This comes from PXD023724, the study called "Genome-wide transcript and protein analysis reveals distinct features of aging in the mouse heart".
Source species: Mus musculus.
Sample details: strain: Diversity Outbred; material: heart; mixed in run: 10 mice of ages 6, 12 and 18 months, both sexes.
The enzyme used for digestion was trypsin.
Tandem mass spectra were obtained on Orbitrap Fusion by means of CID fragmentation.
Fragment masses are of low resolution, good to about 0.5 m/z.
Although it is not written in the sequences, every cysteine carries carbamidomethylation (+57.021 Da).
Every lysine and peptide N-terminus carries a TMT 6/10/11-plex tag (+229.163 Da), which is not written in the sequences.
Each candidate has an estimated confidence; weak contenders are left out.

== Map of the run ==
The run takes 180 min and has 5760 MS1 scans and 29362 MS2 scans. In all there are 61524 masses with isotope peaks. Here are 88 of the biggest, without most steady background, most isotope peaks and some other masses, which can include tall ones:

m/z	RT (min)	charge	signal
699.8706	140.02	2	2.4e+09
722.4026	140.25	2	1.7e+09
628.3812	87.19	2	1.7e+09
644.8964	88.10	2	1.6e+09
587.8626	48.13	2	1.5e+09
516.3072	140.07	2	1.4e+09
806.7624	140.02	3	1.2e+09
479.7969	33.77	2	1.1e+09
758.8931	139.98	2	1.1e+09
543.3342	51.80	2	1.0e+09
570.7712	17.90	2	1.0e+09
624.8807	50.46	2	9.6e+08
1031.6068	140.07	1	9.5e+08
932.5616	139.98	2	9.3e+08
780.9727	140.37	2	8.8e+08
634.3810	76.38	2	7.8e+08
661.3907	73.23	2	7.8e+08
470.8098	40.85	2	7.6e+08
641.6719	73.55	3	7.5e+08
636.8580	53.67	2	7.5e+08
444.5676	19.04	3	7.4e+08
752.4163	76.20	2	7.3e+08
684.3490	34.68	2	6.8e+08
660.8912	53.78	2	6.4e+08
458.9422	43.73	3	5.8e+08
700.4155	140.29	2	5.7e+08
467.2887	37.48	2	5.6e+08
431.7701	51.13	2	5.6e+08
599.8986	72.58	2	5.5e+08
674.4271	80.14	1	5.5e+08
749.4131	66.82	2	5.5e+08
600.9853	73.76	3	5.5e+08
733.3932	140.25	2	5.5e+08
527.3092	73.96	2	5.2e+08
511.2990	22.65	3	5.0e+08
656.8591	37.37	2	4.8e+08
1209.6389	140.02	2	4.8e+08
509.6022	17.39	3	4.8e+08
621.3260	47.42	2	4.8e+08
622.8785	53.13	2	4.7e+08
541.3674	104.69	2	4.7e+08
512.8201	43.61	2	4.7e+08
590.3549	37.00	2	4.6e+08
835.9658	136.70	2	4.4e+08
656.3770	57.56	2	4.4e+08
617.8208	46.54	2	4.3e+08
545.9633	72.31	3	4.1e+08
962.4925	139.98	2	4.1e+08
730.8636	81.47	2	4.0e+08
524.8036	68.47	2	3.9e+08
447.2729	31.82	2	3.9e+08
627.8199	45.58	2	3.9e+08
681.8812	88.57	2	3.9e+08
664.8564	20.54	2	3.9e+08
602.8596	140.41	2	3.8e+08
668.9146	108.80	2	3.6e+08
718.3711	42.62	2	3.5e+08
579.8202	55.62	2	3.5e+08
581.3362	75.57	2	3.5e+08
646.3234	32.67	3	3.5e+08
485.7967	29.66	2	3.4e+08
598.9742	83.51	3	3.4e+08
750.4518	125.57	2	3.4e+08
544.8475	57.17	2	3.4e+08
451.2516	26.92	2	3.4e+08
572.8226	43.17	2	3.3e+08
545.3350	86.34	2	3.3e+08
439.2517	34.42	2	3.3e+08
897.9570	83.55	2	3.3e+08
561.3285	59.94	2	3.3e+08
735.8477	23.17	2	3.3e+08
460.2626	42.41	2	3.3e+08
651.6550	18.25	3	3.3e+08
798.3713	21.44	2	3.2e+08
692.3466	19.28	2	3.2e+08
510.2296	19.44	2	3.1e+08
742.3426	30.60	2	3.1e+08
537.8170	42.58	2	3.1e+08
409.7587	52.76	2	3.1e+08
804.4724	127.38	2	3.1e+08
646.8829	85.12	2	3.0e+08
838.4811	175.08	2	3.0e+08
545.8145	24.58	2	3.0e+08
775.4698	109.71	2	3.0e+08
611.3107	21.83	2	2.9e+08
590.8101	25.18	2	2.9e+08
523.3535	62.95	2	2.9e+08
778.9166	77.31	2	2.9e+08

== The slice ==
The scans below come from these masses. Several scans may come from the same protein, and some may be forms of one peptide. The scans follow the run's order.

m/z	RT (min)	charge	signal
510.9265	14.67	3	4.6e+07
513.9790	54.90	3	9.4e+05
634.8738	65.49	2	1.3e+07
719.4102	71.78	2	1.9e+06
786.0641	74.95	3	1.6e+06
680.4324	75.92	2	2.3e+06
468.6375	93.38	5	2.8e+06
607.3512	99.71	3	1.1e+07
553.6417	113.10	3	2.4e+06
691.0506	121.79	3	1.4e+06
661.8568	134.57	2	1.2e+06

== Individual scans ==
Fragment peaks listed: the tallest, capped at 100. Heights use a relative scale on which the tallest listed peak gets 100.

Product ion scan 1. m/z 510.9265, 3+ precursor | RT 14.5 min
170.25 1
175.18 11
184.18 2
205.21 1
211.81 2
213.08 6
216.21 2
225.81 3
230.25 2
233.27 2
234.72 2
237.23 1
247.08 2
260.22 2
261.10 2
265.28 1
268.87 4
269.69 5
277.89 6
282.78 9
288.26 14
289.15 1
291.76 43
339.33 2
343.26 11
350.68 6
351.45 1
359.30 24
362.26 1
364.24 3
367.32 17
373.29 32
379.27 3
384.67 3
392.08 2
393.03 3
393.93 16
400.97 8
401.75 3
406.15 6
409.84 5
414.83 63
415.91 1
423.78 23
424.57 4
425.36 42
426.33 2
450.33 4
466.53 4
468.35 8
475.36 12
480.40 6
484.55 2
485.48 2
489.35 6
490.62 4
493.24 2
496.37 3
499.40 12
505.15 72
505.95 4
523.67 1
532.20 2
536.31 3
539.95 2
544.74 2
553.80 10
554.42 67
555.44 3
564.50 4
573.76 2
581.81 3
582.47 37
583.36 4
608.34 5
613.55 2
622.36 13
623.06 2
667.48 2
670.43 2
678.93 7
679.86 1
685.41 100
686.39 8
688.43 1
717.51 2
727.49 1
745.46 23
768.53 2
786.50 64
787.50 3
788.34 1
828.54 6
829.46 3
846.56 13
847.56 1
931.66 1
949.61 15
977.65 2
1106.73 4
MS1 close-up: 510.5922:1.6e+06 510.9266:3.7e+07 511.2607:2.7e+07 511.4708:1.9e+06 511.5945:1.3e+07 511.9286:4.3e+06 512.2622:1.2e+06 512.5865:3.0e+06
Marked peaks: 175.18: y1; 288.26: y2; 425.36: y3; 554.42: y4; 685.41: y5; 343.26: y5(2+); 786.50: y6; 393.93: y6(2+); 949.61: y7; 475.36: y7(2+); 367.32: b1; 184.18: b1(2+); 468.35: b2; 582.47: b3; 291.76: b3(2+); 745.46: b4; 373.29: b4(2+); 846.56: b5; 423.78: b5(2+); 977.65: b6; 489.35: b6(2+); 1106.73: b7; 553.80: b7(2+); 622.36: b8(2+); 678.93: b9(2+); 450.33: b2-H2O; 564.50: b3-H2O; 282.78: b3-H2O(2+); 828.54: b5-H2O; 414.83: b5-H2O(2+); 339.33: a1; 505.15: precursor-H2O(3+); 426.33: y3 13C; 555.44: y4 13C; 583.36: b3 13C; 686.39: y5 13C; 787.50: y6 13C; 847.56: b5 13C
Rank 1: HTNYTMEHIR (confidence 0.60) or HTNYTMEHLR (confidence 0.40)
These differ only by I and L, which have the same mass.
Source protein: Alpha-actinin-2 (Actn2, Q9JI91) (or a close relative)

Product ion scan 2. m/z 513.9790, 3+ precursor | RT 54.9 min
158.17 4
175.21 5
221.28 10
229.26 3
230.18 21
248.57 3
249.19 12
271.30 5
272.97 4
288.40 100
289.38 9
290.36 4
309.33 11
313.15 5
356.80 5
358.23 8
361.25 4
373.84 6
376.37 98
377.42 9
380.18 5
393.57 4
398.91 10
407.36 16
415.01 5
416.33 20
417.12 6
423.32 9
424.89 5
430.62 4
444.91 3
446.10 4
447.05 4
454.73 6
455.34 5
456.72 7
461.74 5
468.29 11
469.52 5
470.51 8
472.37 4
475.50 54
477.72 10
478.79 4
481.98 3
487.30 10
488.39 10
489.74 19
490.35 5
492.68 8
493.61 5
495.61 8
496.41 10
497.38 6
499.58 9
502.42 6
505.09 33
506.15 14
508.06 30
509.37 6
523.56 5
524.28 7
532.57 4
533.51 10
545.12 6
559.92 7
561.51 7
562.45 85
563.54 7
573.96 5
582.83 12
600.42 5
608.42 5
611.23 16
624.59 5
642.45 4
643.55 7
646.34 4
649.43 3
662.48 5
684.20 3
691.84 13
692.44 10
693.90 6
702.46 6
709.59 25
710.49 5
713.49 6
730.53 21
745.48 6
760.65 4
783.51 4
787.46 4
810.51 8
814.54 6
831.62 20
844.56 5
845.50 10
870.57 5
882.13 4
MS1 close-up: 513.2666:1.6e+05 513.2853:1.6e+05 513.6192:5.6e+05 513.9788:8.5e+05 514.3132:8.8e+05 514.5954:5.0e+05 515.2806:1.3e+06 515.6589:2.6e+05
Marked peaks: 376.37: y1; 475.50: y2; 562.45: y3; 709.59: y4; 810.51: y5; 309.33: b4(2+); 730.53: b5; 831.62: b6; 416.33: b6(2+); 489.74: b7(2+); 533.51: b8(2+); 582.83: b9(2+); 600.42: b4-NH3; 407.36: b6-H2O(2+); 502.42: a3; 508.06: precursor-H2O(3+); 377.42: y1 13C; 563.54: y3 13C; 710.49: y4 13C
Rank 1: RGSSITFSVK (confidence 0.99)
Source protein: Obscurin (Obscn, A2AAJ9)

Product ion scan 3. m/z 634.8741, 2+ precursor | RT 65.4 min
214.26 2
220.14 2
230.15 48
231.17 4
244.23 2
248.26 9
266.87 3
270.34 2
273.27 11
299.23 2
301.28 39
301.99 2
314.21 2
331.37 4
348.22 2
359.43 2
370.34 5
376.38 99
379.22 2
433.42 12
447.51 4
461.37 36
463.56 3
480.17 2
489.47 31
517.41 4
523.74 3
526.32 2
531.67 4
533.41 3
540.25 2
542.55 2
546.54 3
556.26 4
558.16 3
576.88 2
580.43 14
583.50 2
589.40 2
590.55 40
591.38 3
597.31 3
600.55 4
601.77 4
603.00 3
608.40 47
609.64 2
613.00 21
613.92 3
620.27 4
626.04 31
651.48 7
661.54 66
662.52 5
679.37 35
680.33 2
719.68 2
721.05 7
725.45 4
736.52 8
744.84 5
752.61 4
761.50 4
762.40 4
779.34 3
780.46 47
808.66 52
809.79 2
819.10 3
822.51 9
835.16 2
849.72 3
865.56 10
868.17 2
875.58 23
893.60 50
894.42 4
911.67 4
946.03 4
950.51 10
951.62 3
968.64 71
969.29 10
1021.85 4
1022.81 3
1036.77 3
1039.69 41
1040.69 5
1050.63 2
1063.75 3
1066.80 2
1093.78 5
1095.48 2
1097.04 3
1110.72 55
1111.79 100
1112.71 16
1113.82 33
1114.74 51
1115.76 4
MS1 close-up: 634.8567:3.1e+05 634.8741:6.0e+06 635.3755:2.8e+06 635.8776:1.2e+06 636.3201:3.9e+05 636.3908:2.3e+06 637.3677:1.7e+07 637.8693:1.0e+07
Marked peaks: 376.38: y1; 489.47: y2; 590.55: y3; 661.54: y4; 808.66: y5; 968.64: y6; 301.28: b1; 461.37: b2; 608.40: b3; 679.37: b4; 780.46: b5; 893.60: b6; 359.43: y1-NH3; 762.40: b5-H2O; 875.58: b6-H2O; 273.27: a1; 433.42: a2; 580.43: a3; 651.48: a4; 865.56: a6; 626.04: precursor-H2O(2+); 662.52: y4 13C; 680.33: b4 13C; 809.79: y5 13C; 894.42: b6 13C
Rank 1: ACFATIK (confidence 0.99)
Source protein: Isocitrate dehydrogenase [NAD] subunit alpha, mitochondrial (Idh3a, Q9D6R2)

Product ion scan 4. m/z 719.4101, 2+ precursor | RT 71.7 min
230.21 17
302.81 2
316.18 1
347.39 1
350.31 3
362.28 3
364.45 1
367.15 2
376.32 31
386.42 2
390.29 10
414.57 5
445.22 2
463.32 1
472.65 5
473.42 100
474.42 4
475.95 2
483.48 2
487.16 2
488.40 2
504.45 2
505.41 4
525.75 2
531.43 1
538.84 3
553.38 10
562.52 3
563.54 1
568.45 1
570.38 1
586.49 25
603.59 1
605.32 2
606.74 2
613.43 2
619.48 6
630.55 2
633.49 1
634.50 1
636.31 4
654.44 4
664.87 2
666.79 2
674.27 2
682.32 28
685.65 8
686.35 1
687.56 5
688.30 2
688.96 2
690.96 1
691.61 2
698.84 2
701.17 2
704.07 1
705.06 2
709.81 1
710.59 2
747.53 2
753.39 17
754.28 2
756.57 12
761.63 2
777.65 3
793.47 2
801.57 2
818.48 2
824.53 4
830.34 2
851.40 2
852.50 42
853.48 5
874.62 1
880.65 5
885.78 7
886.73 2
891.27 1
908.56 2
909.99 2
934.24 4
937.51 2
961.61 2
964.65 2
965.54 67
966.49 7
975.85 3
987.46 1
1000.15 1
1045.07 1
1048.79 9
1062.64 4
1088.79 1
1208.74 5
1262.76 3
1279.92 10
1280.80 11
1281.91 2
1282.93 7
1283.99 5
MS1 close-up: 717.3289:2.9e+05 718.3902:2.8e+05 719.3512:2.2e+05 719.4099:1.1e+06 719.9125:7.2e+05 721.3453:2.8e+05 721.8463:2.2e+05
Marked peaks: 376.32: y1; 473.42: y2; 586.49: y3; 685.65: y4; 756.57: y5; 885.78: y6; 1048.79: y7; 390.29: b1; 553.38: b2; 682.32: b3; 753.39: b4; 852.50: b5; 965.54: b6; 1062.64: b7; 362.28: a1; 654.44: a3; 824.53: a5; 710.59: precursor-H2O(2+); 474.42: y2 13C; 754.28: b4 13C; 853.48: b5 13C; 886.73: y6 13C; 966.49: b6 13C
Rank 1: CYEAVLPK (confidence 0.99)
Source protein: Ryanodine receptor 2 (Ryr2, E9Q401)

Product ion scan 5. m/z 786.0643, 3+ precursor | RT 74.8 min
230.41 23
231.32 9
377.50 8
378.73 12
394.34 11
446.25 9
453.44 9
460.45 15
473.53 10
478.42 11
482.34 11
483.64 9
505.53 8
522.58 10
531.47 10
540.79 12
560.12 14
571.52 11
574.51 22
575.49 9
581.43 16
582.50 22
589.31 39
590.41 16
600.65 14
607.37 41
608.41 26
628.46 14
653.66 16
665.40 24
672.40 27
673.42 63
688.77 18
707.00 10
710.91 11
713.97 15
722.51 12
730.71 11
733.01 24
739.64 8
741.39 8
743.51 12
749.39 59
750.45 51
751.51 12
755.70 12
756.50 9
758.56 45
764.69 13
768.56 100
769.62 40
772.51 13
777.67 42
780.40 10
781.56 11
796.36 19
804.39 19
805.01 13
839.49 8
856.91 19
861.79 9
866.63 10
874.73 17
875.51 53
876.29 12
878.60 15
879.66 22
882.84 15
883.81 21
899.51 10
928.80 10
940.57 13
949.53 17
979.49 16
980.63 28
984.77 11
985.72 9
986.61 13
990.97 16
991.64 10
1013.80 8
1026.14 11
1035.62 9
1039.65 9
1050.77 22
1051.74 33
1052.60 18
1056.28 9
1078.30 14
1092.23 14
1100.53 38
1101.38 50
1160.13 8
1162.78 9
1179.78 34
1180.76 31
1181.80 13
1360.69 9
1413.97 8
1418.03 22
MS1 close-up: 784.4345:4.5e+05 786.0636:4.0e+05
Marked peaks: 460.45: y4; 749.39: y7; 878.60: y8; 1050.77: y10; 1179.78: y11; 377.50: b1; 478.42: b2; 607.37: b3; 777.67: b5; 653.66: b9(2+); 739.64: b11(2+); 804.39: b12(2+); 574.51: y5-NH3; 575.49: y5-NH3 13C; 1180.76: y11 13C
Rank 1: FTEGLRNEEATEGTMATLR isolated at M+1 (confidence 0.95)
Source protein: Obscurin (Obscn, A2AAJ9)

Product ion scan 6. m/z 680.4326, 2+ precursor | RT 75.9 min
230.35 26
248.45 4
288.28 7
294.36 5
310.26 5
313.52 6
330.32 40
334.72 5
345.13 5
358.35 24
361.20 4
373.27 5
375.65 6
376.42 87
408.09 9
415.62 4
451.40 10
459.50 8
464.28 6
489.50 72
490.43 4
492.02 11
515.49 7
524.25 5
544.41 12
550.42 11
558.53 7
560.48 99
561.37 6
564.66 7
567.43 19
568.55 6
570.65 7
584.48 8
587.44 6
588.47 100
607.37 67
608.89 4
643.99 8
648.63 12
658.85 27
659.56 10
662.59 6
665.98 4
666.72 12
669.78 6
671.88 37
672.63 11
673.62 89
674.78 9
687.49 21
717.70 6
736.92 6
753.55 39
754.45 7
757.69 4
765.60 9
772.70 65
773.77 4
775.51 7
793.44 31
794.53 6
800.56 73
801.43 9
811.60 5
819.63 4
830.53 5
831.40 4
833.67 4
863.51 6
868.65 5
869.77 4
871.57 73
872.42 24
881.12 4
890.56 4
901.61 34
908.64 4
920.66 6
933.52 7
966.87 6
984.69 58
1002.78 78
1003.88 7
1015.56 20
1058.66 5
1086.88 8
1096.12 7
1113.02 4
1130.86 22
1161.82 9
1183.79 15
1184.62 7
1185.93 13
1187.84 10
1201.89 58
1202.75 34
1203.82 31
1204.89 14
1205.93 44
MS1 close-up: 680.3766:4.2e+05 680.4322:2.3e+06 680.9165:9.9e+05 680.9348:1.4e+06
Marked peaks: 376.42: y1; 489.50: y2; 673.62: y4; 772.70: y5; 901.61: y6; 451.40: y6(2+); 1002.78: y7; 358.35: b1; 459.50: b2; 588.47: b3; 687.49: b4; 800.56: b5; 871.57: b6; 984.69: b7; 330.32: a1; 659.56: a4; 560.48: y3 or a3; 671.88: precursor-H2O(2+); 490.43: y2 13C; 674.78: y4 13C; 773.77: y5 13C; 801.43: b5 13C; 872.42: b6 13C; 1003.88: y7 13C
Rank 1: QTEVLALK (confidence 0.99)
Source protein: A-kinase anchor protein 6 (Akap6, Q2VEB4)

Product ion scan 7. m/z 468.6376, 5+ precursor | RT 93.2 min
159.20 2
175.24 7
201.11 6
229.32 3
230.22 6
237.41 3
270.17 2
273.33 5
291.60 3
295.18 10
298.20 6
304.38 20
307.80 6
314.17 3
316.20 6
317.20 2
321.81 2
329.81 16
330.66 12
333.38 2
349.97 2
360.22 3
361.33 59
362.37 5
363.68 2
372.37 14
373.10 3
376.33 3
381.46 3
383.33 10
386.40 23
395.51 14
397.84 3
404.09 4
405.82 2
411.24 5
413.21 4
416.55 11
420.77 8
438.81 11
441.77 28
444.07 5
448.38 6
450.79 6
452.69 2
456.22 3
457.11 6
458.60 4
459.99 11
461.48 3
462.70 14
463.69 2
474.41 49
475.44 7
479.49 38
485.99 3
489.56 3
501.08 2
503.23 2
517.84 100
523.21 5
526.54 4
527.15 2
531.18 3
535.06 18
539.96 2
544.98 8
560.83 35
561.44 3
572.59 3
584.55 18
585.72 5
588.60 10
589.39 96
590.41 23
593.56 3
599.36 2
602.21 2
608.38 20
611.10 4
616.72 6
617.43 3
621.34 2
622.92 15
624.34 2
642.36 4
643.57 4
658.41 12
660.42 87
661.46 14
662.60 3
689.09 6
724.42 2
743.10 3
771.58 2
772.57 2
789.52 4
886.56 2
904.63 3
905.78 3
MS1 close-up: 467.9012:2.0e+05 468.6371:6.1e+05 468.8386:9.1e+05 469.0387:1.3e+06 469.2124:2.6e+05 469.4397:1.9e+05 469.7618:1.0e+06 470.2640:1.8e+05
Marked peaks: no assignments
Rank 1: unknown

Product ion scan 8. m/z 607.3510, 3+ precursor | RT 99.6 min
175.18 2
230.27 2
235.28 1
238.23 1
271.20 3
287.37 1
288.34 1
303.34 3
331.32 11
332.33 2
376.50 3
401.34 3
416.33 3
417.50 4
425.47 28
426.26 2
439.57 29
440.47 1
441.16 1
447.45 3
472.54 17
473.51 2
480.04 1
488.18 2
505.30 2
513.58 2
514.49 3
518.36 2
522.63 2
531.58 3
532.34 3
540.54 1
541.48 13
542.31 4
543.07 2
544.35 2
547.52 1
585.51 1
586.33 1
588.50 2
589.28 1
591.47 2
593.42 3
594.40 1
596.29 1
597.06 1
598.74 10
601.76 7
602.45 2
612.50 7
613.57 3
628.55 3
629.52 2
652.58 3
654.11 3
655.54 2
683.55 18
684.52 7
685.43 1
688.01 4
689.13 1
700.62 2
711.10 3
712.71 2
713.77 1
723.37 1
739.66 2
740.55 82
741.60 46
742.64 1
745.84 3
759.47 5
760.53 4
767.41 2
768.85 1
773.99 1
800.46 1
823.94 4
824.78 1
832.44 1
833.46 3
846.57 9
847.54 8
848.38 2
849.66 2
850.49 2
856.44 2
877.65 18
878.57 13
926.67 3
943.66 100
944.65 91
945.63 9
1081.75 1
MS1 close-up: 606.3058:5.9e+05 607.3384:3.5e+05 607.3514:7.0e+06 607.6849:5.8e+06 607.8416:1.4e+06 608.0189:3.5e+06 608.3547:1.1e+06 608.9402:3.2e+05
Marked peaks: 175.18: y1; 401.34: y3; 514.49: y4; 628.55: y5; 759.47: y6; 846.57: y7; 943.66: y8; 472.54: y8(2+); 331.32: b1; 541.48: b3; 612.50: b4; 683.55: b5; 740.55: b6; 877.65: b7; 439.57: b7(2+); 531.58: b9(2+); 654.11: b11(2+); 688.01: y13-H2O(2+); 303.34: a1; 655.54: a5; 542.31: b3 13C; 613.57: b4 13C; 684.52: b5 13C; 741.60: b6 13C; 878.57: b7 13C
Rank 1: TPIAAGHPSMNLLLR (confidence 0.99)
Source protein: Isocitrate dehydrogenase [NAD] subunit alpha, mitochondrial (Idh3a, Q9D6R2)

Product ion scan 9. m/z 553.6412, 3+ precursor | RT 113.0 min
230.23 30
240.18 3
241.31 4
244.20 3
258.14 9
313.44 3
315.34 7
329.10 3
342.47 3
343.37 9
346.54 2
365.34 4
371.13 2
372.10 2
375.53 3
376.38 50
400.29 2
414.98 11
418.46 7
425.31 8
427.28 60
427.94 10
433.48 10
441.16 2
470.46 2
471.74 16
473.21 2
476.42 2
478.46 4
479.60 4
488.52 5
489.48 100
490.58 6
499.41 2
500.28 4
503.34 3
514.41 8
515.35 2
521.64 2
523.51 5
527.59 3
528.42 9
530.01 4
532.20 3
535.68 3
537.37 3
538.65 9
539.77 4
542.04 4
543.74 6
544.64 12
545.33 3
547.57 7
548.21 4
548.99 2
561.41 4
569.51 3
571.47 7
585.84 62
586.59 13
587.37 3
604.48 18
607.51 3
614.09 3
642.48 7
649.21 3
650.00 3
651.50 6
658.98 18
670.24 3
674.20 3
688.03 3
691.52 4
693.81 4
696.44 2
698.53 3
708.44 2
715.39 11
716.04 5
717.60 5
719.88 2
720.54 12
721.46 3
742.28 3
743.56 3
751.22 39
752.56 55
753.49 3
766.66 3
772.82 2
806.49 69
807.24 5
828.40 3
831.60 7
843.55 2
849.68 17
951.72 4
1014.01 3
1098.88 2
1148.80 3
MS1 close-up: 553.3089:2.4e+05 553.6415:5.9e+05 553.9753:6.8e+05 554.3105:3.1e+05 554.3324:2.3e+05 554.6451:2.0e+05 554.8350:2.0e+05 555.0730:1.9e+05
Marked peaks: 376.38: y1; 489.48: y2; 604.48: y3; 717.60: y4; 831.60: y5; 658.98: y10(2+); 343.37: b1; 400.29: b2; 691.52: b5; 414.98: b6(2+); 471.74: b7(2+); 528.42: b8(2+); 585.84: b9(2+); 315.34: a1; 490.58: y2 13C
Rank 1: IGSGFDNIDIK with a sodium ion in place of a proton (+21.982 Da); the site is not settled (confidence 0.90)
Source protein: C-terminal-binding protein 1 (Ctbp1, O88712)

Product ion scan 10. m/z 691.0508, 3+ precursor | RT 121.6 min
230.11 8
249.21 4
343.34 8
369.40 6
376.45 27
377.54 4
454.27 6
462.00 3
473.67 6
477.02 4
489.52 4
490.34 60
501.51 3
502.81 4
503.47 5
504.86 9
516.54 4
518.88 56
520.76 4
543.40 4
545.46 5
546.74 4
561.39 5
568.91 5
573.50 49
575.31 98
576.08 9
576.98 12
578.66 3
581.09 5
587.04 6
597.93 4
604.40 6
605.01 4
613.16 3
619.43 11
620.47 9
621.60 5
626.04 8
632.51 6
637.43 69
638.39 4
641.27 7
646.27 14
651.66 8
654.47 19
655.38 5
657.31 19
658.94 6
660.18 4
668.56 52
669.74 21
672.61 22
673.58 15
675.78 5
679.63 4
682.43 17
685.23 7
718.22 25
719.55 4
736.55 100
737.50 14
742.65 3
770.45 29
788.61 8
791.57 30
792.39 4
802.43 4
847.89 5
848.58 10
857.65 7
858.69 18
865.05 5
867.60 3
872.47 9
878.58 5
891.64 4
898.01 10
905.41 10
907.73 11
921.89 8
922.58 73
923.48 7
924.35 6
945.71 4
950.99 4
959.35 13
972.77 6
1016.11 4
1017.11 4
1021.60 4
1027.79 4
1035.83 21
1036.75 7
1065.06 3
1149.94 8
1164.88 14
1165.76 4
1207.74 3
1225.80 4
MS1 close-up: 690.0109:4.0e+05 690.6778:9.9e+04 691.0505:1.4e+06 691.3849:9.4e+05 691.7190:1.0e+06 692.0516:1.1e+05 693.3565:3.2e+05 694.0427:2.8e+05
Marked peaks: 376.45: y1; 490.34: y2; 637.43: y3; 736.55: y4; 922.58: y5; 1035.83: y6; 1164.88: y7; 651.66: y8(2+); 865.05: y12(2+); 343.34: b1; 543.40: b3; 657.31: b4; 770.45: b5; 907.73: b6; 1149.94: b8; 575.31: b8(2+); 668.56: b9(2+); 718.22: b10(2+); 791.57: b11(2+); 848.58: b12(2+); 619.43: y3-H2O; 377.54: y1 13C; 638.39: y3 13C; 737.50: y4 13C; 923.48: y5 13C; 1165.76: y7 13C
Rank 1: LAENIHELWVM(ox)NK (confidence 0.99)
Source protein: Ryanodine receptor 2 (Ryr2, E9Q401)

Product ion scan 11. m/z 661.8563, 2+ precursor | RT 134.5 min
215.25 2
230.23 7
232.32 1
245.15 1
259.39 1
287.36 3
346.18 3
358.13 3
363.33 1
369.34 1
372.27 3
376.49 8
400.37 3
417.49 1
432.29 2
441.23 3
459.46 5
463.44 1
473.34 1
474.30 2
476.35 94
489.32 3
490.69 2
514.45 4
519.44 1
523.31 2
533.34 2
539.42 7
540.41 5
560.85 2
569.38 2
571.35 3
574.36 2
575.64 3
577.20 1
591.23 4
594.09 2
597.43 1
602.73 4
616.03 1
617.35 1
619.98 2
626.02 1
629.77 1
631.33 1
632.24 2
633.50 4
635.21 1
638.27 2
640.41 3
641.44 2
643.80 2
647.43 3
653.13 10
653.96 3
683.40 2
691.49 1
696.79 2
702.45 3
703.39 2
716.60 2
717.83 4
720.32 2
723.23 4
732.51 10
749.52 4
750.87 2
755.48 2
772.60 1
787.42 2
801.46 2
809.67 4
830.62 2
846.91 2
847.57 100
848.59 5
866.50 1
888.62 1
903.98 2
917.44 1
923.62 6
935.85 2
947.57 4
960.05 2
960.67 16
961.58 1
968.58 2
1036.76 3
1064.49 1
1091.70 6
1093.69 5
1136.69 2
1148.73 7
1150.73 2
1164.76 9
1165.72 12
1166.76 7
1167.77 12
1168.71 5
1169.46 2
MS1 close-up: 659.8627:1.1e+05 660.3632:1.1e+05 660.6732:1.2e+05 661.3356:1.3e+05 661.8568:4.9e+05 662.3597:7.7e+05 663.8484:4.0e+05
Marked peaks: 476.35: y4; 923.62: y8; 1036.76: y9; 287.36: b1; 400.37: b2; 514.45: b3; 732.51: b5; 847.57: b6; 960.67: b7; 1091.70: b8; 1148.73: b9; 215.25: y2-NH3; 346.18: y3-NH3; 633.50: a4; 653.13: precursor-H2O(2+); 848.59: b6 13C; 961.58: b7 13C
Rank 1: GLNFADLMGR (confidence 0.99)
Source protein: Synaptic vesicle membrane protein VAT-1 homolog (Vat1, Q62465)

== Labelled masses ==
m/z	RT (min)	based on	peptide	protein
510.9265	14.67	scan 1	HTNYTMEHIR (I or L uncertain)	Actn2 (or a close relative)
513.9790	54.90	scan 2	RGSSITFSVK	Obscn
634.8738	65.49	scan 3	ACFATIK	Idh3a
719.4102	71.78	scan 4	CYEAVLPK	Ryr2
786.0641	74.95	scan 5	FTEGLRNEEATEGTMATLR isolated at M+1	Obscn
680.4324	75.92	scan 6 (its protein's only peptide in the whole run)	QTEVLALK	Akap6 (rests on one peptide)
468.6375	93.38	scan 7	unknown	-
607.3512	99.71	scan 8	TPIAAGHPSMNLLLR	Idh3a
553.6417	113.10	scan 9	IGSGFDNIDIK and a sodium ion in place of a proton (+21.982 Da), position not fixed by the fragments	Ctbp1
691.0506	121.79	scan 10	LAENIHELWVM(ox)NK	Ryr2
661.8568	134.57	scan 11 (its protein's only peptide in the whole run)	GLNFADLMGR	Vat1 (rests on one peptide)

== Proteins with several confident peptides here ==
- Scans 2 and 5: 2 peptides of Obscurin (Obscn, A2AAJ9). These scans cover residues 4045-4063 and 6333-6342 of its 8886 residues.
- Scans 3 and 8: 2 peptides of Isocitrate dehydrogenase [NAD] subunit alpha, mitochondrial (Idh3a, Q9D6R2). These scans cover residues 101-115 and 330-336 of its 366 residues.
- Scans 4 and 10: 2 peptides of Ryanodine receptor 2 (Ryr2, E9Q401). These scans cover residues 822-829 and 885-897 of its 4966 residues.